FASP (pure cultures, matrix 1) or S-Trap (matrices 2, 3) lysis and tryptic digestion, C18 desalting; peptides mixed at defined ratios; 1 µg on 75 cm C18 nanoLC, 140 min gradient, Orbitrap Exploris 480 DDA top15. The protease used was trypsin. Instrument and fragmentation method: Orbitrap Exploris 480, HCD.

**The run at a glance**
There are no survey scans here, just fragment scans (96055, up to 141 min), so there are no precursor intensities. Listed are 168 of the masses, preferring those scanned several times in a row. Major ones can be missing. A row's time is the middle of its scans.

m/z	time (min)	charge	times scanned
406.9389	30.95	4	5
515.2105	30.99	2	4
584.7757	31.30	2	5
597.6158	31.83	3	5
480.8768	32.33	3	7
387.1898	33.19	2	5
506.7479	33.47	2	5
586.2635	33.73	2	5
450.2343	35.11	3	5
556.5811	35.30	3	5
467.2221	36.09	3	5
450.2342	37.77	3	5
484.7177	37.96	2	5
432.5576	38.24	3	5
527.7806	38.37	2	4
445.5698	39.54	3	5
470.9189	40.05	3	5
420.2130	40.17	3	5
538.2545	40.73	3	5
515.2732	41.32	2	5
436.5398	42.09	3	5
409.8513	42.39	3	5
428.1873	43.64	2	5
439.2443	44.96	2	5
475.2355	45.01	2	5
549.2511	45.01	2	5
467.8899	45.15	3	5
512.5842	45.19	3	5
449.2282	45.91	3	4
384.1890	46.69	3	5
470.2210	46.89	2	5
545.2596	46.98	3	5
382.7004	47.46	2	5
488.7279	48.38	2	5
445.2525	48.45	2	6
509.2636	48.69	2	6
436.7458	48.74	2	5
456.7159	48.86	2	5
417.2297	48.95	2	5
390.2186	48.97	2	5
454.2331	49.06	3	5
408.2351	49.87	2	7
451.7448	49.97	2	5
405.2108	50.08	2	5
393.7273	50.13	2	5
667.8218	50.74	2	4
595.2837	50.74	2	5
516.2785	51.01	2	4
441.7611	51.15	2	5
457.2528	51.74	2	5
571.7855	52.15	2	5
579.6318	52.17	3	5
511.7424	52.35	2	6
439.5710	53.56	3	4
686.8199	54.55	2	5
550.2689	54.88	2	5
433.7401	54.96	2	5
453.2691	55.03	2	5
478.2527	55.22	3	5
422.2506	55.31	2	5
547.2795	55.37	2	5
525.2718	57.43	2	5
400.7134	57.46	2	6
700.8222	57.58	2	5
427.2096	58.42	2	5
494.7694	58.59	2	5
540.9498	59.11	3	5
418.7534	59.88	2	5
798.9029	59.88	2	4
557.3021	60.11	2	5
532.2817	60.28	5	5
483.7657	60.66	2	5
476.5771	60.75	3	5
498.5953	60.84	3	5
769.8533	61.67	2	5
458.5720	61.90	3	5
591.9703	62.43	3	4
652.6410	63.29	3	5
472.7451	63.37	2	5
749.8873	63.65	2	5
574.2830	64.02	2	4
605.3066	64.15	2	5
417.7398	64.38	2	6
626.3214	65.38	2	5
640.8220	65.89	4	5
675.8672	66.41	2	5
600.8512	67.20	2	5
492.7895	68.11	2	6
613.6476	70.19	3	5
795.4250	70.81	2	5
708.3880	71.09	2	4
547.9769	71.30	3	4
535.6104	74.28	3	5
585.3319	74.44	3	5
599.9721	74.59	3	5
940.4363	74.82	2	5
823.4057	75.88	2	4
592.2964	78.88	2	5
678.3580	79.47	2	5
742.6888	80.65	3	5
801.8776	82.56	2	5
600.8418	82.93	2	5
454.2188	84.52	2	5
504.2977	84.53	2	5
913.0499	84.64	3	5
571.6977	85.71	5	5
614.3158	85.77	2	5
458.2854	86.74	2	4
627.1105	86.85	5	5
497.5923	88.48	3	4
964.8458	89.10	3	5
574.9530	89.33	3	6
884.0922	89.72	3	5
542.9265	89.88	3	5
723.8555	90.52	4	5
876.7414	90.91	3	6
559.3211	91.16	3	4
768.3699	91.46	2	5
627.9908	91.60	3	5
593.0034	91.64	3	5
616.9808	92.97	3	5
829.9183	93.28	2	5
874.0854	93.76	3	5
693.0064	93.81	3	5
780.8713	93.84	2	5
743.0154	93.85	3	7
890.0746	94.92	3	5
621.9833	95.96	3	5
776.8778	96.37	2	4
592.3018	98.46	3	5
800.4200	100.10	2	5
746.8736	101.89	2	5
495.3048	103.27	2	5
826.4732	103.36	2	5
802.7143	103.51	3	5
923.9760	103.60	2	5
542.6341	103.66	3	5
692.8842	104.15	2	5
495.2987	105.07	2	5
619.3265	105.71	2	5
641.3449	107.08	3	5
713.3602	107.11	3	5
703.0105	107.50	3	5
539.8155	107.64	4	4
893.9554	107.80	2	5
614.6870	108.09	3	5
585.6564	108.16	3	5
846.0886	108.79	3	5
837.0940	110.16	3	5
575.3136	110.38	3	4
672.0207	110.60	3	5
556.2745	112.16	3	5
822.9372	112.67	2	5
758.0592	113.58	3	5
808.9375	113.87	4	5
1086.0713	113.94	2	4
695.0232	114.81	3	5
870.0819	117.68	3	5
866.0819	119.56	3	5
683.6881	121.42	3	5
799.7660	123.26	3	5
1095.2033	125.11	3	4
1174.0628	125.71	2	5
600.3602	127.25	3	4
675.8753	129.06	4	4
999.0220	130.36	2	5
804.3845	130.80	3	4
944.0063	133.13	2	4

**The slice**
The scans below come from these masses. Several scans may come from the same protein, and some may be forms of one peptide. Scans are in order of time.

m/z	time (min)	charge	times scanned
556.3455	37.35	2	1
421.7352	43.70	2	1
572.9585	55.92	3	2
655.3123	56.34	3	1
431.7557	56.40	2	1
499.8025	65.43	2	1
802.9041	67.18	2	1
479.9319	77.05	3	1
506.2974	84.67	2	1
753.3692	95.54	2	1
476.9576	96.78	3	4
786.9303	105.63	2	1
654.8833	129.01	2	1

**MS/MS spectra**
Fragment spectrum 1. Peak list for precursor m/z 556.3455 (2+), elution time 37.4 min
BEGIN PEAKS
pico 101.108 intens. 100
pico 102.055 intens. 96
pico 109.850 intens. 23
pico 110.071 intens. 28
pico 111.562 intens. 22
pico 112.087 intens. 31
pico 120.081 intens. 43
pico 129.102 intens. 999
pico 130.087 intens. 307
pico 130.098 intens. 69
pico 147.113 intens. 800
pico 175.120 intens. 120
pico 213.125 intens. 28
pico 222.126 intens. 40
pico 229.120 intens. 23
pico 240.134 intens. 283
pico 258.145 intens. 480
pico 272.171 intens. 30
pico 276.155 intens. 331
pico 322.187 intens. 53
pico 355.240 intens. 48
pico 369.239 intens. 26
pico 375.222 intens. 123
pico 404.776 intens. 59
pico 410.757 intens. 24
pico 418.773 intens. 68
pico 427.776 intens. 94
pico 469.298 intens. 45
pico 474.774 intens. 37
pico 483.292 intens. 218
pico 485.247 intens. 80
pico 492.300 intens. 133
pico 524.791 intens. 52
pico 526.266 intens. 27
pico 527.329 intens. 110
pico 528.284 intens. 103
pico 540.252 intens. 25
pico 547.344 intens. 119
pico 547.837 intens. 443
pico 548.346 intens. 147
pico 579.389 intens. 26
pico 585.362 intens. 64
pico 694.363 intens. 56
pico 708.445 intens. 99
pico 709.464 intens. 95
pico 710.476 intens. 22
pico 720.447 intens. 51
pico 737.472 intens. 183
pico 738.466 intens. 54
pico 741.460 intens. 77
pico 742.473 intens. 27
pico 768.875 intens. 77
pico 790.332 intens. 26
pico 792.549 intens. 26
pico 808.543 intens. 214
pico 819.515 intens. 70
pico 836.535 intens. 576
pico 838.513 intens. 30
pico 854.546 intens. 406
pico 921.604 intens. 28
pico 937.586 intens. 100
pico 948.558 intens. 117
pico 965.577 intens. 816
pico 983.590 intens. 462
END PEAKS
Shortlist:
1. KEIPIRVEK | probable, 90%
2. KEIPRIVEK | outside chance, 10%
The order of two neighbouring residues is in doubt.
Source protein: Transcriptional regulator (asnC_2, A0A0P0F8W2, Bacteroides thetaiotaomicron)
Explained peaks (best match):
BEGIN PEAKS
pico 101.108 intens. 100 a1+
pico 102.055 intens. 96 imm. E
pico 109.850 intens. 23 none
pico 110.071 intens. 28 none
pico 111.562 intens. 22 none
pico 112.087 intens. 31 imm. R-NH3
pico 120.081 intens. 43 none
pico 129.102 intens. 999 y1-H2O+
pico 130.087 intens. 307 y1-NH3+
pico 130.098 intens. 69 none
pico 147.113 intens. 800 y1+
pico 175.120 intens. 120 none
pico 213.125 intens. 28 none
pico 222.126 intens. 40 none
pico 229.120 intens. 23 int VE
pico 240.134 intens. 283 b2-H2O+
pico 258.145 intens. 480 b2+
pico 272.171 intens. 30 none
pico 276.155 intens. 331 y2+
pico 322.187 intens. 53 none
pico 355.240 intens. 48 none
pico 369.239 intens. 26 b6++
pico 375.222 intens. 123 y3+
pico 404.776 intens. 59 none
pico 410.757 intens. 24 none
pico 418.773 intens. 68 b7++
pico 427.776 intens. 94 y7++
pico 469.298 intens. 45 none
pico 474.774 intens. 37 b8-NH3++
pico 483.292 intens. 218 b8++
pico 485.247 intens. 80 none
pico 492.300 intens. 133 y8++
pico 524.791 intens. 52 none
pico 526.266 intens. 27 none
pico 527.329 intens. 110 none
pico 528.284 intens. 103 none
pico 540.252 intens. 25 none
pico 547.344 intens. 119 precursor-H2O++
pico 547.837 intens. 443 precursor-NH3++
pico 548.346 intens. 147 none
pico 579.389 intens. 26 none
pico 585.362 intens. 64 none
pico 694.363 intens. 56 none
pico 708.445 intens. 99 none
pico 709.464 intens. 95 none
pico 710.476 intens. 22 none
pico 720.447 intens. 51 b6-NH3+
pico 737.472 intens. 183 b6+
pico 738.466 intens. 54 none
pico 741.460 intens. 77 y6+
pico 742.473 intens. 27 none
pico 768.875 intens. 77 none
pico 790.332 intens. 26 none
pico 792.549 intens. 26 none
pico 808.543 intens. 214 a7+
pico 819.515 intens. 70 b7-NH3+
pico 836.535 intens. 576 b7+
pico 838.513 intens. 30 none
pico 854.546 intens. 406 y7+
pico 921.604 intens. 28 none
pico 937.586 intens. 100 a8+
pico 948.558 intens. 117 b8-NH3+
pico 965.577 intens. 816 b8+
pico 983.590 intens. 462 y8+
END PEAKS

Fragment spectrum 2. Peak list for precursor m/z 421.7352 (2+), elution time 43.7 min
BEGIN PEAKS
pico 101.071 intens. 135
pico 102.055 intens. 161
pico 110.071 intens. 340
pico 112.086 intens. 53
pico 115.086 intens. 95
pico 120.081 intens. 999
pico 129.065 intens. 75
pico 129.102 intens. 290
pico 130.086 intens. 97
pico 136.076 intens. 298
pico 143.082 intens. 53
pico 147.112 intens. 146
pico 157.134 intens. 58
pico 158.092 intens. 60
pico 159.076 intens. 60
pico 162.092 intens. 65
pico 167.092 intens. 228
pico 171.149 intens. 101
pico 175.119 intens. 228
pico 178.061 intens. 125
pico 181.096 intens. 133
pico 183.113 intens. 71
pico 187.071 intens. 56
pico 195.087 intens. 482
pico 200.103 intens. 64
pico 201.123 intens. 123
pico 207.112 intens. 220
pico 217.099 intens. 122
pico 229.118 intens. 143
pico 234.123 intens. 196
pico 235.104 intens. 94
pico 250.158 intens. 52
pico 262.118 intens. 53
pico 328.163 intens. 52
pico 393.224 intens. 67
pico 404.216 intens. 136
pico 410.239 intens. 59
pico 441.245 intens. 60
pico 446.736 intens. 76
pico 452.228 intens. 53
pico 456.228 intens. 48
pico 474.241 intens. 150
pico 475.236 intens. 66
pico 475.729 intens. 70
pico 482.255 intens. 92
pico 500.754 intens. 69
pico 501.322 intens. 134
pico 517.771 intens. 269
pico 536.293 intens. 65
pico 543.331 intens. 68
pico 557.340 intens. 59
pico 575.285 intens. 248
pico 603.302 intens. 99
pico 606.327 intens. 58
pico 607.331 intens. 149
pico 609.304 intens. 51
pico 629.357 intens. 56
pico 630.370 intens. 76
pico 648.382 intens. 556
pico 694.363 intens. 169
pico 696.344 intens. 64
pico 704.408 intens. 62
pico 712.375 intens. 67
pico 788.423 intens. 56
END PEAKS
Shortlist:
1. GHFNVLR | probable, 95%
Source protein: Ornithine cyclodeaminase (pRL120751, Q1M366, Rhizobium johnstonii)
Explained peaks:
BEGIN PEAKS
pico 101.071 intens. 135 none
pico 102.055 intens. 161 none
pico 110.071 intens. 340 imm. H
pico 112.086 intens. 53 imm. R-NH3
pico 115.086 intens. 95 none
pico 120.081 intens. 999 imm. F
pico 129.065 intens. 75 none
pico 129.102 intens. 290 none
pico 130.086 intens. 97 none
pico 136.076 intens. 298 none
pico 143.082 intens. 53 none
pico 147.112 intens. 146 none
pico 157.134 intens. 58 none
pico 158.092 intens. 60 y1-NH3+
pico 159.076 intens. 60 none
pico 162.092 intens. 65 none
pico 167.092 intens. 228 a2+
pico 171.149 intens. 101 none
pico 175.119 intens. 228 y1+
pico 178.061 intens. 125 none
pico 181.096 intens. 133 none
pico 183.113 intens. 71 none
pico 187.071 intens. 56 none
pico 195.087 intens. 482 b2+
pico 200.103 intens. 64 none
pico 201.123 intens. 123 none
pico 207.112 intens. 220 none
pico 217.099 intens. 122 none
pico 229.118 intens. 143 none
pico 234.123 intens. 196 none
pico 235.104 intens. 94 none
pico 250.158 intens. 52 none
pico 262.118 intens. 53 none
pico 328.163 intens. 52 none
pico 393.224 intens. 67 y6++
pico 404.216 intens. 136 none
pico 410.239 intens. 59 none
pico 441.245 intens. 60 none
pico 446.736 intens. 76 none
pico 452.228 intens. 53 none
pico 456.228 intens. 48 none
pico 474.241 intens. 150 none
pico 475.236 intens. 66 none
pico 475.729 intens. 70 none
pico 482.255 intens. 92 none
pico 500.754 intens. 69 none
pico 501.322 intens. 134 none
pico 517.771 intens. 269 none
pico 536.293 intens. 65 none
pico 543.331 intens. 68 none
pico 557.340 intens. 59 none
pico 575.285 intens. 248 none
pico 603.302 intens. 99 none
pico 606.327 intens. 58 none
pico 607.331 intens. 149 none
pico 609.304 intens. 51 none
pico 629.357 intens. 56 none
pico 630.370 intens. 76 none
pico 648.382 intens. 556 y5+
pico 694.363 intens. 169 none
pico 696.344 intens. 64 none
pico 704.408 intens. 62 none
pico 712.375 intens. 67 none
pico 788.423 intens. 56 none
END PEAKS

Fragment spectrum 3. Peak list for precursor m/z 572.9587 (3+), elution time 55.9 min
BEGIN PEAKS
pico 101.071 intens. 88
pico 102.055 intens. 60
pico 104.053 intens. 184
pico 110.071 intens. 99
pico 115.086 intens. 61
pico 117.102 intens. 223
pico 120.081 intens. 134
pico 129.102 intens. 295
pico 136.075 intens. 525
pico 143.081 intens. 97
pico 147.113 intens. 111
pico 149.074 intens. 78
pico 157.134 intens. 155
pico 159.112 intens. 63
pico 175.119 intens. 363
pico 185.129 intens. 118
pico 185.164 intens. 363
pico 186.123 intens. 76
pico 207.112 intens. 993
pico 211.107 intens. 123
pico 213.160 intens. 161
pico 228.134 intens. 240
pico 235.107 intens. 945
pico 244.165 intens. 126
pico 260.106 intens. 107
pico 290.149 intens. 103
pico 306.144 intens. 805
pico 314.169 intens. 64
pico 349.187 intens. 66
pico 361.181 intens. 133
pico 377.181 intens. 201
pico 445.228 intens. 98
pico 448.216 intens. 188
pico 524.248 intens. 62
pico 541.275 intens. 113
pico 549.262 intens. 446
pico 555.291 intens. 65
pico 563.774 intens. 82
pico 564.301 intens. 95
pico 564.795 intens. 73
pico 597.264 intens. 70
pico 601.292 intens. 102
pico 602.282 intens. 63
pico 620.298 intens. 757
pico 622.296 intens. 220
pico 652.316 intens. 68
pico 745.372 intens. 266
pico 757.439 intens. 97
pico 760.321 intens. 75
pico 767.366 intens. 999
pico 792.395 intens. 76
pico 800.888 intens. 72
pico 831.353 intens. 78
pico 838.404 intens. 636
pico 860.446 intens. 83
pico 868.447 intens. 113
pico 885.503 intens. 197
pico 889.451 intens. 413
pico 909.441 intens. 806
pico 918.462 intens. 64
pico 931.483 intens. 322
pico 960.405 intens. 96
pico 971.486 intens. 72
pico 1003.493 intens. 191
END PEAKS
Shortlist:
1. VQSVDGKNPGLGNEFR | probable, 90%
Source protein: Transmembrane protein (RL2937, Q1MF47, Rhizobium johnstonii)
Explained peaks:
BEGIN PEAKS
pico 101.071 intens. 88 imm. Q
pico 102.055 intens. 60 imm. E
pico 104.053 intens. 184 none
pico 110.071 intens. 99 none
pico 115.086 intens. 61 none
pico 117.102 intens. 223 none
pico 120.081 intens. 134 imm. F
pico 129.102 intens. 295 none
pico 136.075 intens. 525 none
pico 143.081 intens. 97 none
pico 147.113 intens. 111 none
pico 149.074 intens. 78 none
pico 157.134 intens. 155 none
pico 159.112 intens. 63 none
pico 175.119 intens. 363 y1+
pico 185.129 intens. 118 none
pico 185.164 intens. 363 none
pico 186.123 intens. 76 none
pico 207.112 intens. 993 none
pico 211.107 intens. 123 b2-NH3+
pico 213.160 intens. 161 none
pico 228.134 intens. 240 b2+
pico 235.107 intens. 945 none
pico 244.165 intens. 126 none
pico 260.106 intens. 107 none
pico 290.149 intens. 103 none
pico 306.144 intens. 805 none
pico 314.169 intens. 64 none
pico 349.187 intens. 66 none
pico 361.181 intens. 133 none
pico 377.181 intens. 201 none
pico 445.228 intens. 98 y8++
pico 448.216 intens. 188 none
pico 524.248 intens. 62 none
pico 541.275 intens. 113 none
pico 549.262 intens. 446 none
pico 555.291 intens. 65 none
pico 563.774 intens. 82 none
pico 564.301 intens. 95 none
pico 564.795 intens. 73 none
pico 597.264 intens. 70 none
pico 601.292 intens. 102 none
pico 602.282 intens. 63 none
pico 620.298 intens. 757 none
pico 622.296 intens. 220 y5+
pico 652.316 intens. 68 y12++
pico 745.372 intens. 266 y14++
pico 757.439 intens. 97 none
pico 760.321 intens. 75 none
pico 767.366 intens. 999 none
pico 792.395 intens. 76 y7+
pico 800.888 intens. 72 y15-NH3++
pico 831.353 intens. 78 none
pico 838.404 intens. 636 none
pico 860.446 intens. 83 none
pico 868.447 intens. 113 none
pico 885.503 intens. 197 none
pico 889.451 intens. 413 y8+
pico 909.441 intens. 806 none
pico 918.462 intens. 64 none
pico 931.483 intens. 322 none
pico 960.405 intens. 96 none
pico 971.486 intens. 72 none
pico 1003.493 intens. 191 y9+
END PEAKS
Likely interfering peptide: AYAAFATSADR (2+, m/z 572.27): b2+ 235.107, b3+ 306.144, y3+ 361.181, b4+ 377.181, y4+ 448.216, b5+ 524.248, y5+ 549.262, y6+ 620.298, y7+ 767.366, y8+ 838.404, y9+ 909.441

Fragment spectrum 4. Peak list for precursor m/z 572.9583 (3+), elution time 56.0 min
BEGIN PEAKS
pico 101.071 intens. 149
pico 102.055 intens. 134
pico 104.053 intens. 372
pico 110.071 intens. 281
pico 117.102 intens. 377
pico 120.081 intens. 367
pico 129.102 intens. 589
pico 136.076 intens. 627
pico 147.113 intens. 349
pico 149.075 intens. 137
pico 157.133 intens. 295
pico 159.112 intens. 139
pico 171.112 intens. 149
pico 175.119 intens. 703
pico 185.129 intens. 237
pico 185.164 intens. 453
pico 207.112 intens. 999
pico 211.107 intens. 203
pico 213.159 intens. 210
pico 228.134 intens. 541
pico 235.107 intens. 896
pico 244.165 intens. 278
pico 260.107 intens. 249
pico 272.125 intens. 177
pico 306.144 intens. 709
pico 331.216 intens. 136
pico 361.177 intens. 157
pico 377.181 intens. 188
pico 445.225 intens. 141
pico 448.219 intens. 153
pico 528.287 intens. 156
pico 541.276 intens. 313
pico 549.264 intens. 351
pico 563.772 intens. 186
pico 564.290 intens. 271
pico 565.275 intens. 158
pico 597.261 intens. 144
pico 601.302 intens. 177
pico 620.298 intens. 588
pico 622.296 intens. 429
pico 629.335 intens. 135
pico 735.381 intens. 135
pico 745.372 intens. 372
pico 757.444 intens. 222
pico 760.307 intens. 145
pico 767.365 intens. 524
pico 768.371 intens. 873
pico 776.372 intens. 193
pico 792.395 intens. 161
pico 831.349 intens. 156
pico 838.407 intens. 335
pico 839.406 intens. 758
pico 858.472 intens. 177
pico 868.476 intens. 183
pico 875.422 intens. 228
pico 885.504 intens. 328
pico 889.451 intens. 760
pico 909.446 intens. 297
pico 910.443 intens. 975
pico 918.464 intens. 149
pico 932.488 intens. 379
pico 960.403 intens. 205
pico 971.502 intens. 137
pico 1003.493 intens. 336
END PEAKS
Same precursor as scan 3 and at about the same time. Shared peaks include that scan's b2+, y1+, y5+, y7+, y8+, y8++, y9+ and y14++.
Shortlist:
1. VQSVDGKNPGLGNEFR | secure, 99%
Source protein: Transmembrane protein (RL2937, Q1MF47, Rhizobium johnstonii)
Explained peaks:
BEGIN PEAKS
pico 101.071 intens. 149 imm. Q
pico 102.055 intens. 134 imm. E
pico 104.053 intens. 372 none
pico 110.071 intens. 281 none
pico 117.102 intens. 377 none
pico 120.081 intens. 367 imm. F
pico 129.102 intens. 589 none
pico 136.076 intens. 627 none
pico 147.113 intens. 349 none
pico 149.075 intens. 137 none
pico 157.133 intens. 295 none
pico 159.112 intens. 139 none
pico 171.112 intens. 149 none
pico 175.119 intens. 703 y1+
pico 185.129 intens. 237 none
pico 185.164 intens. 453 none
pico 207.112 intens. 999 none
pico 211.107 intens. 203 b2-NH3+
pico 213.159 intens. 210 none
pico 228.134 intens. 541 b2+
pico 235.107 intens. 896 none
pico 244.165 intens. 278 none
pico 260.107 intens. 249 none
pico 272.125 intens. 177 int VDG
pico 306.144 intens. 709 none
pico 331.216 intens. 136 none
pico 361.177 intens. 157 none
pico 377.181 intens. 188 none
pico 445.225 intens. 141 y8++
pico 448.219 intens. 153 none
pico 528.287 intens. 156 none
pico 541.276 intens. 313 none
pico 549.264 intens. 351 none
pico 563.772 intens. 186 none
pico 564.290 intens. 271 none
pico 565.275 intens. 158 y4+
pico 597.261 intens. 144 none
pico 601.302 intens. 177 none
pico 620.298 intens. 588 none
pico 622.296 intens. 429 y5+
pico 629.335 intens. 135 none
pico 735.381 intens. 135 y6+
pico 745.372 intens. 372 y14++
pico 757.444 intens. 222 none
pico 760.307 intens. 145 none
pico 767.365 intens. 524 none
pico 768.371 intens. 873 none
pico 776.372 intens. 193 none
pico 792.395 intens. 161 y7+
pico 831.349 intens. 156 none
pico 838.407 intens. 335 none
pico 839.406 intens. 758 none
pico 858.472 intens. 177 none
pico 868.476 intens. 183 none
pico 875.422 intens. 228 none
pico 885.504 intens. 328 none
pico 889.451 intens. 760 y8+
pico 909.446 intens. 297 none
pico 910.443 intens. 975 none
pico 918.464 intens. 149 none
pico 932.488 intens. 379 none
pico 960.403 intens. 205 none
pico 971.502 intens. 137 none
pico 1003.493 intens. 336 y9+
END PEAKS
Likely interfering peptide: AYAAFATSADR (2+, m/z 572.27): b2+ 235.107, b3+ 306.144, b4+ 377.181, y5+ 549.264, y6+ 620.298, y7+ 767.365, y8+ 838.407, y9+ 909.446

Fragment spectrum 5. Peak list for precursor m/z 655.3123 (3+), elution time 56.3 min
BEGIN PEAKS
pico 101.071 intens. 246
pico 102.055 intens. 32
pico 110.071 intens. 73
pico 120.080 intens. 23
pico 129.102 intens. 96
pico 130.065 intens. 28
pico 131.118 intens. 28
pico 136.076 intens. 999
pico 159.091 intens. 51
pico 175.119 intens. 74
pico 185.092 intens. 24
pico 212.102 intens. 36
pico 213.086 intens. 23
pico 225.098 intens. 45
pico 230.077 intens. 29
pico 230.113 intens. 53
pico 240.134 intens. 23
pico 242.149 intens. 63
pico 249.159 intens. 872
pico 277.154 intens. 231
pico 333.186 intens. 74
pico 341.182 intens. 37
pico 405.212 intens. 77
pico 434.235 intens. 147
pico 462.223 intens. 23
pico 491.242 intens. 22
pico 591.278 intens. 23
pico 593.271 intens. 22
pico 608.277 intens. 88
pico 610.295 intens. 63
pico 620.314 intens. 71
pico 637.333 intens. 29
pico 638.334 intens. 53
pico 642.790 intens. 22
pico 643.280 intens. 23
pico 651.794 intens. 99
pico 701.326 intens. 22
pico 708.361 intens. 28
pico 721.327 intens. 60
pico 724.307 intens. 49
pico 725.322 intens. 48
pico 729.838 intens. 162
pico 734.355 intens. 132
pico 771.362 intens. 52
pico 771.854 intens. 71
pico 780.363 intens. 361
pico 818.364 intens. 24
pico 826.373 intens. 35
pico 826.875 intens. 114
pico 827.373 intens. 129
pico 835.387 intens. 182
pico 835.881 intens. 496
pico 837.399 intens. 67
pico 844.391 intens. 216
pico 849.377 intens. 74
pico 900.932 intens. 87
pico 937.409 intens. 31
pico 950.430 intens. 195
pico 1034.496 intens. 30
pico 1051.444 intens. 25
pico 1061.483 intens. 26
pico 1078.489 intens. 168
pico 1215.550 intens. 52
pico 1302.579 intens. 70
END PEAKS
Shortlist:
1. YLQTGVSHQTDNWTSAR | secure, 99%
Source protein: Transmembrane protein (RL2937, Q1MF47, Rhizobium johnstonii)
Explained peaks:
BEGIN PEAKS
pico 101.071 intens. 246 imm. Q
pico 102.055 intens. 32 none
pico 110.071 intens. 73 imm. H
pico 120.080 intens. 23 none
pico 129.102 intens. 96 none
pico 130.065 intens. 28 none
pico 131.118 intens. 28 none
pico 136.076 intens. 999 imm. Y
pico 159.091 intens. 51 imm. W
pico 175.119 intens. 74 y1+
pico 185.092 intens. 24 none
pico 212.102 intens. 36 int QT-H2O
pico 213.086 intens. 23 none
pico 225.098 intens. 45 int SH
pico 230.077 intens. 29 int DN
pico 230.113 intens. 53 int QT
pico 240.134 intens. 23 none
pico 242.149 intens. 63 int LQ
pico 249.159 intens. 872 a2+
pico 277.154 intens. 231 b2+
pico 333.186 intens. 74 y3+
pico 341.182 intens. 37 none
pico 405.212 intens. 77 b3+
pico 434.235 intens. 147 y4+
pico 462.223 intens. 23 none
pico 491.242 intens. 22 none
pico 591.278 intens. 23 none
pico 593.271 intens. 22 none
pico 608.277 intens. 88 y10++
pico 610.295 intens. 63 none
pico 620.314 intens. 71 y5+
pico 637.333 intens. 29 none
pico 638.334 intens. 53 none
pico 642.790 intens. 22 y11-H2O++
pico 643.280 intens. 23 y11-NH3++
pico 651.794 intens. 99 y11++
pico 701.326 intens. 22 y12++
pico 708.361 intens. 28 none
pico 721.327 intens. 60 y13-NH3++
pico 724.307 intens. 49 none
pico 725.322 intens. 48 none
pico 729.838 intens. 162 y13++
pico 734.355 intens. 132 y6+
pico 771.362 intens. 52 y14-H2O++
pico 771.854 intens. 71 y14-NH3++
pico 780.363 intens. 361 y14++
pico 818.364 intens. 24 none
pico 826.373 intens. 35 none
pico 826.875 intens. 114 none
pico 827.373 intens. 129 none
pico 835.387 intens. 182 y15-H2O++
pico 835.881 intens. 496 y15-NH3++
pico 837.399 intens. 67 none
pico 844.391 intens. 216 y15++
pico 849.377 intens. 74 y7+
pico 900.932 intens. 87 y16++
pico 937.409 intens. 31 none
pico 950.430 intens. 195 y8+
pico 1034.496 intens. 30 none
pico 1051.444 intens. 25 none
pico 1061.483 intens. 26 none
pico 1078.489 intens. 168 y9+
pico 1215.550 intens. 52 y10+
pico 1302.579 intens. 70 y11+
END PEAKS

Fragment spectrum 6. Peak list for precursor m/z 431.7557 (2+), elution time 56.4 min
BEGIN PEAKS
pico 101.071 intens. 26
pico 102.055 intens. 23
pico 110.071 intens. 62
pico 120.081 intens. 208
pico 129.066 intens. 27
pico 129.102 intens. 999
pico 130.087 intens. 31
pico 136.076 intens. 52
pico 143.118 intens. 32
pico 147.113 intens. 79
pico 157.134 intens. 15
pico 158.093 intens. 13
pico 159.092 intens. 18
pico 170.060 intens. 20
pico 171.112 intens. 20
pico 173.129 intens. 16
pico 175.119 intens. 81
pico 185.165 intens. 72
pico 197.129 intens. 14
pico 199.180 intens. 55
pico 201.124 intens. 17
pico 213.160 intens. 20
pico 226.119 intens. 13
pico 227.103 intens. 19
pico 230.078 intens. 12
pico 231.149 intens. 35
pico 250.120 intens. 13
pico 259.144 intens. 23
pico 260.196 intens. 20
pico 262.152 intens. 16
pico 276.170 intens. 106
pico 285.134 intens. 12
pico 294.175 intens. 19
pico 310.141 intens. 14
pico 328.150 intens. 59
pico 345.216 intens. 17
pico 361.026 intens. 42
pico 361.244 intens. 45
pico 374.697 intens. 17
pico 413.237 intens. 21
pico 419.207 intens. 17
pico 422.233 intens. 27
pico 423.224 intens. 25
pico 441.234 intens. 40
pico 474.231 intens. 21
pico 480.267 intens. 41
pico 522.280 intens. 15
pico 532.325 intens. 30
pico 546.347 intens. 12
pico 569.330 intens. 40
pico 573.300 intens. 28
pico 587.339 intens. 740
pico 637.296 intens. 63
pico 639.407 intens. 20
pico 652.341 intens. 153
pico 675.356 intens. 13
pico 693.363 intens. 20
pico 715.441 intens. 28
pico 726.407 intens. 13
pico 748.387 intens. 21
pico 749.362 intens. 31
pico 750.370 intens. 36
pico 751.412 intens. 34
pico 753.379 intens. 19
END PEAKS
Shortlist: no peptide assigned

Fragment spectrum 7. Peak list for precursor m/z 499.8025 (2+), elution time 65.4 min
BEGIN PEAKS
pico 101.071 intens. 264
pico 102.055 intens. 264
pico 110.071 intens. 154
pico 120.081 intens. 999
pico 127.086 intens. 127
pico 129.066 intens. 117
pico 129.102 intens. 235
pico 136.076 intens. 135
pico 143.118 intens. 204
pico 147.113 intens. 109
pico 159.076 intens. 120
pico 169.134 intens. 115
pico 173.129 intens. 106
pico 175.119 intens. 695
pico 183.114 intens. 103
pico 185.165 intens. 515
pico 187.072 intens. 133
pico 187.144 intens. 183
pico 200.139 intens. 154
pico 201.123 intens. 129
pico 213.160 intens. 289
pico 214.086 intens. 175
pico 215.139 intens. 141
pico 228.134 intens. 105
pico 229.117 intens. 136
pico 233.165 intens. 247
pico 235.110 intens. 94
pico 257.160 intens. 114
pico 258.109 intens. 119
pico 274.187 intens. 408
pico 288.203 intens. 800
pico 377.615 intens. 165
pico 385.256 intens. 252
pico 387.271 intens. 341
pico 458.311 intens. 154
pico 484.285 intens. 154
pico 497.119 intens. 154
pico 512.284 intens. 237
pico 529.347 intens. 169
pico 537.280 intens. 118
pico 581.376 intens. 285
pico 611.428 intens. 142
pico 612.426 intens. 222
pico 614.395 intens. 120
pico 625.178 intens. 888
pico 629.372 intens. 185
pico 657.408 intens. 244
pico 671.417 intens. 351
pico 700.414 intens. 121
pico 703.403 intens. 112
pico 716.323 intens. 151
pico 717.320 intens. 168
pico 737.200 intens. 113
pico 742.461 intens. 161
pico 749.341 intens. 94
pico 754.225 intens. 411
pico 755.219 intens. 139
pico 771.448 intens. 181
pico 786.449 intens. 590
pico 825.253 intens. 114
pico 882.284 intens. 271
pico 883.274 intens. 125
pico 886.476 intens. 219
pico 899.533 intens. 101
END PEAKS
Shortlist:
1. VLEQAGLIR | secure, 99%
Source protein: HTH family transcriptional regulator (RL1214, Q1MK00, Rhizobium johnstonii)
Explained peaks:
BEGIN PEAKS
pico 101.071 intens. 264 imm. Q
pico 102.055 intens. 264 imm. E
pico 110.071 intens. 154 none
pico 120.081 intens. 999 none
pico 127.086 intens. 127 none
pico 129.066 intens. 117 none
pico 129.102 intens. 235 none
pico 136.076 intens. 135 none
pico 143.118 intens. 204 none
pico 147.113 intens. 109 none
pico 159.076 intens. 120 none
pico 169.134 intens. 115 none
pico 173.129 intens. 106 none
pico 175.119 intens. 695 y1+
pico 183.114 intens. 103 none
pico 185.165 intens. 515 a2+
pico 187.072 intens. 133 none
pico 187.144 intens. 183 none
pico 200.139 intens. 154 none
pico 201.123 intens. 129 none
pico 213.160 intens. 289 b2+
pico 214.086 intens. 175 none
pico 215.139 intens. 141 none
pico 228.134 intens. 105 none
pico 229.117 intens. 136 none
pico 233.165 intens. 247 none
pico 235.110 intens. 94 none
pico 257.160 intens. 114 none
pico 258.109 intens. 119 none
pico 274.187 intens. 408 none
pico 288.203 intens. 800 y2+
pico 377.615 intens. 165 none
pico 385.256 intens. 252 none
pico 387.271 intens. 341 none
pico 458.311 intens. 154 y4+
pico 484.285 intens. 154 none
pico 497.119 intens. 154 none
pico 512.284 intens. 237 none
pico 529.347 intens. 169 y5+
pico 537.280 intens. 118 none
pico 581.376 intens. 285 none
pico 611.428 intens. 142 none
pico 612.426 intens. 222 none
pico 614.395 intens. 120 none
pico 625.178 intens. 888 none
pico 629.372 intens. 185 none
pico 657.408 intens. 244 y6+
pico 671.417 intens. 351 none
pico 700.414 intens. 121 none
pico 703.403 intens. 112 none
pico 716.323 intens. 151 none
pico 717.320 intens. 168 none
pico 737.200 intens. 113 none
pico 742.461 intens. 161 none
pico 749.341 intens. 94 none
pico 754.225 intens. 411 none
pico 755.219 intens. 139 none
pico 771.448 intens. 181 none
pico 786.449 intens. 590 y7+
pico 825.253 intens. 114 none
pico 882.284 intens. 271 none
pico 883.274 intens. 125 none
pico 886.476 intens. 219 none
pico 899.533 intens. 101 y8+
END PEAKS
Likely interfering peptide: IDAAGNLIGR (2+, m/z 500.28): b2+ 229.117, y6+ 629.372, y7+ 700.414, y8+ 771.448, y9+ 886.476

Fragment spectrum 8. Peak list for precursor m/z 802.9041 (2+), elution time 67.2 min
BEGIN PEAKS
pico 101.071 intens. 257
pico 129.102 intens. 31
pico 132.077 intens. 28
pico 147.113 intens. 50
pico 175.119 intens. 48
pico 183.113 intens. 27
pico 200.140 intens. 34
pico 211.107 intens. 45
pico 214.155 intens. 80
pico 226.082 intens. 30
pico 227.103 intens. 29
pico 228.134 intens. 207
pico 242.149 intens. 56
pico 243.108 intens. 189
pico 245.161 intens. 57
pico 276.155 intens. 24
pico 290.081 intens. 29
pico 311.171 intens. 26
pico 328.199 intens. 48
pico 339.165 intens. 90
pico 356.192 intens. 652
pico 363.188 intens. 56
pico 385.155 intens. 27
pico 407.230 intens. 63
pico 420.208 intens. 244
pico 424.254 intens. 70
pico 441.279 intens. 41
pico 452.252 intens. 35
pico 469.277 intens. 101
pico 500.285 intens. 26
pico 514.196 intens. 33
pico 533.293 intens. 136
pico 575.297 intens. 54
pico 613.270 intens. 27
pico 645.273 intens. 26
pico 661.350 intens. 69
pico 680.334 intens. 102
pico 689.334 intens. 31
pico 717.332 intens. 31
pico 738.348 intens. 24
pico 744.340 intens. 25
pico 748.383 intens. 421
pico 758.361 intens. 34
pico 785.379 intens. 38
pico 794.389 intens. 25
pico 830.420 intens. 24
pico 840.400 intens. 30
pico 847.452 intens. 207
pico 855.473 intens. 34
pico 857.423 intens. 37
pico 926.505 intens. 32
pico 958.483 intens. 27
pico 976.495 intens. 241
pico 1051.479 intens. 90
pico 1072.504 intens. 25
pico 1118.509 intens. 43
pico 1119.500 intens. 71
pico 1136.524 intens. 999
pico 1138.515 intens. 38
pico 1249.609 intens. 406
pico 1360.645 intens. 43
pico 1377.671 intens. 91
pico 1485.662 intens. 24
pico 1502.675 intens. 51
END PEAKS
Shortlist:
1. INQIC[Carbamidomethyl]EVSQIGSEK | secure, 99%
Source protein: Transmembrane protein (RL2937, Q1MF47, Rhizobium johnstonii)
Explained peaks:
BEGIN PEAKS
pico 101.071 intens. 257 imm. Q
pico 129.102 intens. 31 y1-H2O+
pico 132.077 intens. 28 none
pico 147.113 intens. 50 y1+
pico 175.119 intens. 48 none
pico 183.113 intens. 27 none
pico 200.140 intens. 34 a2+
pico 211.107 intens. 45 b2-NH3+
pico 214.155 intens. 80 int QI-CO
pico 226.082 intens. 30 none
pico 227.103 intens. 29 none
pico 228.134 intens. 207 b2+
pico 242.149 intens. 56 int QI
pico 243.108 intens. 189 int NQ
pico 245.161 intens. 57 none
pico 276.155 intens. 24 y2+
pico 290.081 intens. 29 int C[Carbamidomethyl]E
pico 311.171 intens. 26 none
pico 328.199 intens. 48 a3+
pico 339.165 intens. 90 b3-NH3+
pico 356.192 intens. 652 b3+
pico 363.188 intens. 56 y3+
pico 385.155 intens. 27 none
pico 407.230 intens. 63 none
pico 420.208 intens. 244 y4+
pico 424.254 intens. 70 none
pico 441.279 intens. 41 a4+
pico 452.252 intens. 35 b4-NH3+
pico 469.277 intens. 101 b4+
pico 500.285 intens. 26 none
pico 514.196 intens. 33 none
pico 533.293 intens. 136 y5+
pico 575.297 intens. 54 none
pico 613.270 intens. 27 none
pico 645.273 intens. 26 none
pico 661.350 intens. 69 y6+
pico 680.334 intens. 102 y12-H2O++
pico 689.334 intens. 31 y12++
pico 717.332 intens. 31 none
pico 738.348 intens. 24 none
pico 744.340 intens. 25 none
pico 748.383 intens. 421 y7+
pico 758.361 intens. 34 none
pico 785.379 intens. 38 none
pico 794.389 intens. 25 precursor-NH3++
pico 830.420 intens. 24 y8-NH3+
pico 840.400 intens. 30 b7-NH3+
pico 847.452 intens. 207 y8+
pico 855.473 intens. 34 none
pico 857.423 intens. 37 b7+
pico 926.505 intens. 32 none
pico 958.483 intens. 27 y9-H2O+
pico 976.495 intens. 241 y9+
pico 1051.479 intens. 90 none
pico 1072.504 intens. 25 b9+
pico 1118.509 intens. 43 y10-H2O+
pico 1119.500 intens. 71 y10-NH3+
pico 1136.524 intens. 999 y10+
pico 1138.515 intens. 38 none
pico 1249.609 intens. 406 y11+
pico 1360.645 intens. 43 y12-NH3+
pico 1377.671 intens. 91 y12+
pico 1485.662 intens. 24 none
pico 1502.675 intens. 51 none
END PEAKS

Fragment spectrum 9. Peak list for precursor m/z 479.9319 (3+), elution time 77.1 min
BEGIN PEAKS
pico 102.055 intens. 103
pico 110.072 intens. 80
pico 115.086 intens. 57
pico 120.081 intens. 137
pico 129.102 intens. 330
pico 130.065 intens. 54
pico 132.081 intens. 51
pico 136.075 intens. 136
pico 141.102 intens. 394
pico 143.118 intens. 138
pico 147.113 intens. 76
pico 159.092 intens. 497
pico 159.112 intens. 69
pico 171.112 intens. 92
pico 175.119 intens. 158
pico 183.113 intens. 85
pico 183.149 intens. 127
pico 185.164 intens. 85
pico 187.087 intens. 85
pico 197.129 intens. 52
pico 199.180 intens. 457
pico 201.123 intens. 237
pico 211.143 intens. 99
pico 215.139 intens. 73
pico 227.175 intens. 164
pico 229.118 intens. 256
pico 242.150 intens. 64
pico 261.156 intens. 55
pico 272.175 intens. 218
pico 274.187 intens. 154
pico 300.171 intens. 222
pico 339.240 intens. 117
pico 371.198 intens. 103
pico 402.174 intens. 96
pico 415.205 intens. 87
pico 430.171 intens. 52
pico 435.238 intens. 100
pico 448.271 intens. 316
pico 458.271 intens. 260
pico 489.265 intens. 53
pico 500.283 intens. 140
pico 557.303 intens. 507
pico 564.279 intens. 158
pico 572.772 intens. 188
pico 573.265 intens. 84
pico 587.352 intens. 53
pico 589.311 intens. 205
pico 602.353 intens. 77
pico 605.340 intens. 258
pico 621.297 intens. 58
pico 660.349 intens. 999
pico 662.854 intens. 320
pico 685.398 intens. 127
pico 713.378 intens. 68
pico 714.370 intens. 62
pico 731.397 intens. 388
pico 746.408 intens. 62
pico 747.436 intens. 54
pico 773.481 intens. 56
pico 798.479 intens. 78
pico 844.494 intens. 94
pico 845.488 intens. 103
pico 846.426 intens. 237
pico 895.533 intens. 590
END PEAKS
Shortlist:
1. IDAGWPLKPGEVR | secure, 99%
Source protein: Transmembrane protein (RL2937, Q1MF47, Rhizobium johnstonii)
Explained peaks:
BEGIN PEAKS
pico 102.055 intens. 103 imm. E
pico 110.072 intens. 80 none
pico 115.086 intens. 57 none
pico 120.081 intens. 137 none
pico 129.102 intens. 330 none
pico 130.065 intens. 54 none
pico 132.081 intens. 51 none
pico 136.075 intens. 136 none
pico 141.102 intens. 394 none
pico 143.118 intens. 138 none
pico 147.113 intens. 76 none
pico 159.092 intens. 497 imm. W
pico 159.112 intens. 69 none
pico 171.112 intens. 92 none
pico 175.119 intens. 158 y1+
pico 183.113 intens. 85 none
pico 183.149 intens. 127 none
pico 185.164 intens. 85 none
pico 187.087 intens. 85 none
pico 197.129 intens. 52 none
pico 199.180 intens. 457 none
pico 201.123 intens. 237 a2+
pico 211.143 intens. 99 none
pico 215.139 intens. 73 none
pico 227.175 intens. 164 none
pico 229.118 intens. 256 b2+
pico 242.150 intens. 64 none
pico 261.156 intens. 55 none
pico 272.175 intens. 218 none
pico 274.187 intens. 154 y2+
pico 300.171 intens. 222 none
pico 339.240 intens. 117 int PLK
pico 371.198 intens. 103 none
pico 402.174 intens. 96 none
pico 415.205 intens. 87 none
pico 430.171 intens. 52 int DAGW
pico 435.238 intens. 100 none
pico 448.271 intens. 316 y8++
pico 458.271 intens. 260 none
pico 489.265 intens. 53 none
pico 500.283 intens. 140 none
pico 557.303 intens. 507 y5+
pico 564.279 intens. 158 none
pico 572.772 intens. 188 none
pico 573.265 intens. 84 none
pico 587.352 intens. 53 none
pico 589.311 intens. 205 none
pico 602.353 intens. 77 none
pico 605.340 intens. 258 y11++
pico 621.297 intens. 58 none
pico 660.349 intens. 999 none
pico 662.854 intens. 320 y12++
pico 685.398 intens. 127 y6+
pico 713.378 intens. 68 none
pico 714.370 intens. 62 none
pico 731.397 intens. 388 none
pico 746.408 intens. 62 none
pico 747.436 intens. 54 none
pico 773.481 intens. 56 none
pico 798.479 intens. 78 y7+
pico 844.494 intens. 94 none
pico 845.488 intens. 103 none
pico 846.426 intens. 237 none
pico 895.533 intens. 590 y8+
END PEAKS

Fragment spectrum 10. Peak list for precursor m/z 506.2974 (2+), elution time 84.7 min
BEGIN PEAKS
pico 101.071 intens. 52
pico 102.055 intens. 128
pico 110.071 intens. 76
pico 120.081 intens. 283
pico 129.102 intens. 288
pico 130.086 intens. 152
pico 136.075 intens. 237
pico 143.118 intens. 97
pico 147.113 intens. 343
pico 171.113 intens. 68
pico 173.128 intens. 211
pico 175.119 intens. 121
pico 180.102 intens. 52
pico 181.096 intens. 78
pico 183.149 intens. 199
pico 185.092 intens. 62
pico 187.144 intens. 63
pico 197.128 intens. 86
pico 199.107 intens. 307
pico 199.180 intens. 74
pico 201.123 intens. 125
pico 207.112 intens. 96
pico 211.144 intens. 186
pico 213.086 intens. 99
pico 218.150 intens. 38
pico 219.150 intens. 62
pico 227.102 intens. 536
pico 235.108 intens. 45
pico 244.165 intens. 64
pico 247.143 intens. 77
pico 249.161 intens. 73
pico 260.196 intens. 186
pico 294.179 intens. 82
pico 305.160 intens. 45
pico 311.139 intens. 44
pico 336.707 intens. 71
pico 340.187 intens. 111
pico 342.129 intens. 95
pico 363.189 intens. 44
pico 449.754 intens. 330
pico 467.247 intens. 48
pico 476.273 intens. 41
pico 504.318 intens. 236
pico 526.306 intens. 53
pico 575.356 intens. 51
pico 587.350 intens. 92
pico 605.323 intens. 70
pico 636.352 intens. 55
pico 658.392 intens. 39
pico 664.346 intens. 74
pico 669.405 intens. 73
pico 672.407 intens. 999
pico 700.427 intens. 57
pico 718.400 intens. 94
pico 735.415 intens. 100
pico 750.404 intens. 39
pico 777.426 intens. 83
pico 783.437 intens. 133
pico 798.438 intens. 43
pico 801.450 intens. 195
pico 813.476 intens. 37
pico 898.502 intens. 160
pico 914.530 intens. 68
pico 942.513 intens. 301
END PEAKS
Shortlist:
1. LPEPAPLFK | secure, 99%
Source protein: Ornithine cyclodeaminase (pRL120751, Q1M366, Rhizobium johnstonii)
Explained peaks:
BEGIN PEAKS
pico 101.071 intens. 52 none
pico 102.055 intens. 128 imm. E
pico 110.071 intens. 76 none
pico 120.081 intens. 283 imm. F
pico 129.102 intens. 288 y1-H2O+
pico 130.086 intens. 152 y1-NH3+
pico 136.075 intens. 237 none
pico 143.118 intens. 97 none
pico 147.113 intens. 343 y1+
pico 171.113 intens. 68 none
pico 173.128 intens. 211 none
pico 175.119 intens. 121 none
pico 180.102 intens. 52 none
pico 181.096 intens. 78 none
pico 183.149 intens. 199 a2+
pico 185.092 intens. 62 none
pico 187.144 intens. 63 none
pico 197.128 intens. 86 none
pico 199.107 intens. 307 int PE-CO
pico 199.180 intens. 74 none
pico 201.123 intens. 125 none
pico 207.112 intens. 96 none
pico 211.144 intens. 186 b2+
pico 213.086 intens. 99 none
pico 218.150 intens. 38 none
pico 219.150 intens. 62 none
pico 227.102 intens. 536 int PE
pico 235.108 intens. 45 none
pico 244.165 intens. 64 none
pico 247.143 intens. 77 none
pico 249.161 intens. 73 none
pico 260.196 intens. 186 none
pico 294.179 intens. 82 y2+
pico 305.160 intens. 45 none
pico 311.139 intens. 44 none
pico 336.707 intens. 71 y6++
pico 340.187 intens. 111 b3+
pico 342.129 intens. 95 none
pico 363.189 intens. 44 none
pico 449.754 intens. 330 y8++
pico 467.247 intens. 48 none
pico 476.273 intens. 41 none
pico 504.318 intens. 236 y4+
pico 526.306 intens. 53 none
pico 575.356 intens. 51 y5+
pico 587.350 intens. 92 none
pico 605.323 intens. 70 b6+
pico 636.352 intens. 55 none
pico 658.392 intens. 39 none
pico 664.346 intens. 74 none
pico 669.405 intens. 73 none
pico 672.407 intens. 999 y6+
pico 700.427 intens. 57 none
pico 718.400 intens. 94 none
pico 735.415 intens. 100 none
pico 750.404 intens. 39 none
pico 777.426 intens. 83 none
pico 783.437 intens. 133 y7-H2O+
pico 798.438 intens. 43 none
pico 801.450 intens. 195 y7+
pico 813.476 intens. 37 none
pico 898.502 intens. 160 y8+
pico 914.530 intens. 68 none
pico 942.513 intens. 301 none
END PEAKS

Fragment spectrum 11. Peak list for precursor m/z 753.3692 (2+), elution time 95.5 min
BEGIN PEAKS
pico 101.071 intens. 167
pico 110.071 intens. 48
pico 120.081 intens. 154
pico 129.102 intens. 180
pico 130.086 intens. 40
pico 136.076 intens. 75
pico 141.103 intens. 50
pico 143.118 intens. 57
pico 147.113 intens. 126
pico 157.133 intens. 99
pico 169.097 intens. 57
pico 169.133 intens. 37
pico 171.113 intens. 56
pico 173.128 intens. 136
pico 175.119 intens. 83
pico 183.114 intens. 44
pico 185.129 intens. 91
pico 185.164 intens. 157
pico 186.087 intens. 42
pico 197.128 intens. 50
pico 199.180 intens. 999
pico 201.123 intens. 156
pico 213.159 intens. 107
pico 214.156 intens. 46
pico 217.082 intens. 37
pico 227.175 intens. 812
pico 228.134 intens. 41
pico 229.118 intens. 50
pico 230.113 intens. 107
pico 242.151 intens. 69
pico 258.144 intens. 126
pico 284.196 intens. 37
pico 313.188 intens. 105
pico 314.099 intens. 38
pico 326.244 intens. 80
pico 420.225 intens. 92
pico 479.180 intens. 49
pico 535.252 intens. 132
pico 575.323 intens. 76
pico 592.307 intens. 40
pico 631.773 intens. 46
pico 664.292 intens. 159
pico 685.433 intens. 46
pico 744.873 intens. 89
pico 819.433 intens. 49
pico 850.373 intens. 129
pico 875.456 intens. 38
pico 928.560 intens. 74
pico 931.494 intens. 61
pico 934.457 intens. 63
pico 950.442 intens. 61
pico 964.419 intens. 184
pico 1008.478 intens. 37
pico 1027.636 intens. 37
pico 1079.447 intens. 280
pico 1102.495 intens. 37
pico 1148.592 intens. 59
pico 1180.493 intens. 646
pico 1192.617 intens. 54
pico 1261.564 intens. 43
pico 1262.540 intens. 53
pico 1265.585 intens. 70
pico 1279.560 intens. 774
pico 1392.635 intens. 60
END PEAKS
Shortlist:
1. IIVTDNWEDC[Carbamidomethyl]LK | secure, 99%
Source protein: Ornithine cyclodeaminase (pRL120751, Q1M366, Rhizobium johnstonii)
Explained peaks:
BEGIN PEAKS
pico 101.071 intens. 167 none
pico 110.071 intens. 48 none
pico 120.081 intens. 154 none
pico 129.102 intens. 180 y1-H2O+
pico 130.086 intens. 40 y1-NH3+
pico 136.076 intens. 75 none
pico 141.103 intens. 50 none
pico 143.118 intens. 57 none
pico 147.113 intens. 126 y1+
pico 157.133 intens. 99 none
pico 169.097 intens. 57 none
pico 169.133 intens. 37 none
pico 171.113 intens. 56 none
pico 173.128 intens. 136 int VT-CO
pico 175.119 intens. 83 none
pico 183.114 intens. 44 int VT-H2O
pico 185.129 intens. 91 none
pico 185.164 intens. 157 int IV-CO
pico 186.087 intens. 42 none
pico 197.128 intens. 50 none
pico 199.180 intens. 999 a2+
pico 201.123 intens. 156 int VT
pico 213.159 intens. 107 int IV
pico 214.156 intens. 46 none
pico 217.082 intens. 37 int TD
pico 227.175 intens. 812 b2+
pico 228.134 intens. 41 none
pico 229.118 intens. 50 none
pico 230.113 intens. 107 none
pico 242.151 intens. 69 none
pico 258.144 intens. 126 none
pico 284.196 intens. 37 none
pico 313.188 intens. 105 none
pico 314.099 intens. 38 none
pico 326.244 intens. 80 b3+
pico 420.225 intens. 92 y3+
pico 479.180 intens. 49 none
pico 535.252 intens. 132 y4+
pico 575.323 intens. 76 none
pico 592.307 intens. 40 none
pico 631.773 intens. 46 y10-NH3++
pico 664.292 intens. 159 y5+
pico 685.433 intens. 46 none
pico 744.873 intens. 89 none
pico 819.433 intens. 49 none
pico 850.373 intens. 129 y6+
pico 875.456 intens. 38 none
pico 928.560 intens. 74 none
pico 931.494 intens. 61 none
pico 934.457 intens. 63 none
pico 950.442 intens. 61 none
pico 964.419 intens. 184 y7+
pico 1008.478 intens. 37 none
pico 1027.636 intens. 37 none
pico 1079.447 intens. 280 y8+
pico 1102.495 intens. 37 none
pico 1148.592 intens. 59 none
pico 1180.493 intens. 646 y9+
pico 1192.617 intens. 54 none
pico 1261.564 intens. 43 y10-H2O+
pico 1262.540 intens. 53 y10-NH3+
pico 1265.585 intens. 70 none
pico 1279.560 intens. 774 y10+
pico 1392.635 intens. 60 y11+
END PEAKS

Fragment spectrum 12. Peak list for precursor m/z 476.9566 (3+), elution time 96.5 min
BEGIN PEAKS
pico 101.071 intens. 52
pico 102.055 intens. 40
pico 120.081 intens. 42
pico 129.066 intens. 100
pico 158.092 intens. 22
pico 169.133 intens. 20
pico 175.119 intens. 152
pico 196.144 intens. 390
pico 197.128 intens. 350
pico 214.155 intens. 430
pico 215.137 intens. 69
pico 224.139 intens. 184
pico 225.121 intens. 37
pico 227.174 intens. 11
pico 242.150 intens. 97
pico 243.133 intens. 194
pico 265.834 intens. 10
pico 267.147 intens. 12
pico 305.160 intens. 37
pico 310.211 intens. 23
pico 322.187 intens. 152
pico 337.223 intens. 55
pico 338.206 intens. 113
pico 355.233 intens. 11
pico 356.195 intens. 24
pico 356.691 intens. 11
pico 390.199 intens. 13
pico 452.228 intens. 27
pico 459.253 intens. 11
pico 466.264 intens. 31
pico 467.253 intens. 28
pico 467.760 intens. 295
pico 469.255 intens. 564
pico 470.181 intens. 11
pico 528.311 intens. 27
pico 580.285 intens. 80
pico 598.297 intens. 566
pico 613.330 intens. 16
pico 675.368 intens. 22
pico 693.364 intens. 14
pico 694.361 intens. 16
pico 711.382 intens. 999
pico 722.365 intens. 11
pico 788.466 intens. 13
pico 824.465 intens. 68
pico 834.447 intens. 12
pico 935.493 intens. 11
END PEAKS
Shortlist: unidentified
Seems to contain ions of: QILEFFR (2+, m/z 476.77): y1+ 175.119, b2+ 242.150, y2+ 322.187, b3+ 355.233, y3+ 469.255, y4+ 598.297, y5+ 711.382, y6+ 824.465

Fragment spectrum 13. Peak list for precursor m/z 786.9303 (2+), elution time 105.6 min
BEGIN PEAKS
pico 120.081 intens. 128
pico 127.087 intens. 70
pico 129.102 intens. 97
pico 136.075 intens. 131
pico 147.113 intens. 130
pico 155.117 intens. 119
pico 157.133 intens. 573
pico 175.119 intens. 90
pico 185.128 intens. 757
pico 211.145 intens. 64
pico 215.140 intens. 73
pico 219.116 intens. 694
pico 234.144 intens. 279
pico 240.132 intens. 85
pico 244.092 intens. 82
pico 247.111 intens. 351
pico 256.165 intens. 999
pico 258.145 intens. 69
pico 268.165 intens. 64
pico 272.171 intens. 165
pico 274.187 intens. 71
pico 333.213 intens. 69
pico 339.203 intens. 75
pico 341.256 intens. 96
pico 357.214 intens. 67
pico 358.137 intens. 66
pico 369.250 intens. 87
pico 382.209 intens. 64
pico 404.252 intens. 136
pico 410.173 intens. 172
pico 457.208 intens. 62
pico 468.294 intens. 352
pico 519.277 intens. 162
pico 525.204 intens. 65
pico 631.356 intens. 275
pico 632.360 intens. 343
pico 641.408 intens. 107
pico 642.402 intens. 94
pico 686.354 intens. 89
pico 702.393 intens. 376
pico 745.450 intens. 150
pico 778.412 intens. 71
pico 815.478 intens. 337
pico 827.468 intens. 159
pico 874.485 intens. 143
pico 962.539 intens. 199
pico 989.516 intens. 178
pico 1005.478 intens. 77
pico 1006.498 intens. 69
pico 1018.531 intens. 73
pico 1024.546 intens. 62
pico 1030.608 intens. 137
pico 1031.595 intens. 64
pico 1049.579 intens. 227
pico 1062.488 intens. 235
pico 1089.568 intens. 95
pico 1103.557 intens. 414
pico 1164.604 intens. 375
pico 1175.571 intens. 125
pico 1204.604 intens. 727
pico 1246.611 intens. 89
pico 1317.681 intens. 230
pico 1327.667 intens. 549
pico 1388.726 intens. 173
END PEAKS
Shortlist:
1. ALALTNDEILDAVSK | secure, 99%
Source protein: Ornithine cyclodeaminase (pRL120751, Q1M366, Rhizobium johnstonii)
Explained peaks:
BEGIN PEAKS
pico 120.081 intens. 128 none
pico 127.087 intens. 70 none
pico 129.102 intens. 97 y1-H2O+
pico 136.075 intens. 131 none
pico 147.113 intens. 130 y1+
pico 155.117 intens. 119 none
pico 157.133 intens. 573 a2+
pico 175.119 intens. 90 none
pico 185.128 intens. 757 b2+
pico 211.145 intens. 64 none
pico 215.140 intens. 73 int LT
pico 219.116 intens. 694 none
pico 234.144 intens. 279 y2+
pico 240.132 intens. 85 int AVS-H2O
pico 244.092 intens. 82 none
pico 247.111 intens. 351 none
pico 256.165 intens. 999 b3+
pico 258.145 intens. 69 int AVS
pico 268.165 intens. 64 none
pico 272.171 intens. 165 none
pico 274.187 intens. 71 none
pico 333.213 intens. 69 y3+
pico 339.203 intens. 75 none
pico 341.256 intens. 96 a4+
pico 357.214 intens. 67 none
pico 358.137 intens. 66 none
pico 369.250 intens. 87 b4+
pico 382.209 intens. 64 none
pico 404.252 intens. 136 y4+
pico 410.173 intens. 172 none
pico 457.208 intens. 62 none
pico 468.294 intens. 352 none
pico 519.277 intens. 162 y5+
pico 525.204 intens. 65 none
pico 631.356 intens. 275 none
pico 632.360 intens. 343 y6+
pico 641.408 intens. 107 none
pico 642.402 intens. 94 none
pico 686.354 intens. 89 y13-NH3++
pico 702.393 intens. 376 none
pico 745.450 intens. 150 y7+
pico 778.412 intens. 71 precursor-NH3++
pico 815.478 intens. 337 none
pico 827.468 intens. 159 none
pico 874.485 intens. 143 y8+
pico 962.539 intens. 199 none
pico 989.516 intens. 178 y9+
pico 1005.478 intens. 77 none
pico 1006.498 intens. 69 none
pico 1018.531 intens. 73 none
pico 1024.546 intens. 62 none
pico 1030.608 intens. 137 none
pico 1031.595 intens. 64 none
pico 1049.579 intens. 227 none
pico 1062.488 intens. 235 none
pico 1089.568 intens. 95 none
pico 1103.557 intens. 414 y10+
pico 1164.604 intens. 375 none
pico 1175.571 intens. 125 none
pico 1204.604 intens. 727 y11+
pico 1246.611 intens. 89 none
pico 1317.681 intens. 230 y12+
pico 1327.667 intens. 549 none
pico 1388.726 intens. 173 y13+
END PEAKS
Likely interfering peptide: M[Oxidation]VYDSFIAYPVPR (2+, m/z 787.39): y1+ 175.119, b2+ 247.111, y2+ 272.171, b3+ 410.173, y4+ 468.294, b4+ 525.204, y5+ 631.356, y6+ 702.393, y7+ 815.478, y8+ 962.539, y9+ 1049.579, y10+ 1164.604, y11+ 1327.667

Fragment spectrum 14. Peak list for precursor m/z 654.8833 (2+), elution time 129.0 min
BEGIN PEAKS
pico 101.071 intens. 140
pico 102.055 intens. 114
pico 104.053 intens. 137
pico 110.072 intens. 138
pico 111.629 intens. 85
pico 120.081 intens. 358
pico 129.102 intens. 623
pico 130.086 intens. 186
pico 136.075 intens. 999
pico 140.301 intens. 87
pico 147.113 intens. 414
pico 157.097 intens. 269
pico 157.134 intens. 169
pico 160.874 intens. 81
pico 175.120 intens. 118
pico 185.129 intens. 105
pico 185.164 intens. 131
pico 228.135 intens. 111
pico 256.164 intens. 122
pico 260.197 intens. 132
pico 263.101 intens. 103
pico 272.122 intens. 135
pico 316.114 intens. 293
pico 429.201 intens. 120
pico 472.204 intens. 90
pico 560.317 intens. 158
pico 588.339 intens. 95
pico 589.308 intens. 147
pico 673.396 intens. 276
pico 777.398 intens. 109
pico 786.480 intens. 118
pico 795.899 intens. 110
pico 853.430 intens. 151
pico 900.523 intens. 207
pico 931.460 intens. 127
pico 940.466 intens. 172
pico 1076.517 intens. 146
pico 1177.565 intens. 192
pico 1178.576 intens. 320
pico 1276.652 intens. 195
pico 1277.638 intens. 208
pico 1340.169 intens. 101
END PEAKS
Shortlist: unidentified

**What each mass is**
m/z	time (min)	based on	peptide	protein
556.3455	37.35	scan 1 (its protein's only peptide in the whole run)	KEIPIRVEK	Transcriptional regulator (A0A0P0F8W2) (rests on one peptide)
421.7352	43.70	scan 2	GHFNVLR	Ornithine cyclodeaminase (Q1M366)
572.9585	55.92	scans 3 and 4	VQSVDGKNPGLGNEFR	Transmembrane protein (Q1MF47)
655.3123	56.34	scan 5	YLQTGVSHQTDNWTSAR	Transmembrane protein (Q1MF47)
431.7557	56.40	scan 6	no label	-
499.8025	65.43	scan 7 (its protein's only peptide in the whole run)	VLEQAGLIR	HTH family transcriptional regulator (Q1MK00) (rests on one peptide)
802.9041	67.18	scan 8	INQIC[Carbamidomethyl]EVSQIGSEK	Transmembrane protein (Q1MF47)
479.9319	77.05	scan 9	IDAGWPLKPGEVR	Transmembrane protein (Q1MF47)
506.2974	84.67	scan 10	LPEPAPLFK	Ornithine cyclodeaminase (Q1M366)
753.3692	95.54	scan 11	IIVTDNWEDC[Carbamidomethyl]LK	Ornithine cyclodeaminase (Q1M366)
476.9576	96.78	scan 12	no label	-
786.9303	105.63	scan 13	ALALTNDEILDAVSK	Ornithine cyclodeaminase (Q1M366)
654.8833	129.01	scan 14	no label	-

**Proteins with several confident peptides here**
- Scans 2, 10, 11 and 13: 4 peptides of Ornithine cyclodeaminase (pRL120751, Q1M366, Rhizobium johnstonii). These scans cover residues 16-30, 56-62, 187-198 and 209-217 of its 334 residues.
- Scans 3, 4, 5, 8 and 9: 4 peptides of Transmembrane protein (RL2937, Q1MF47, Rhizobium johnstonii). These scans cover residues 81-107, 110-126 and 183-198 of its 285 residues.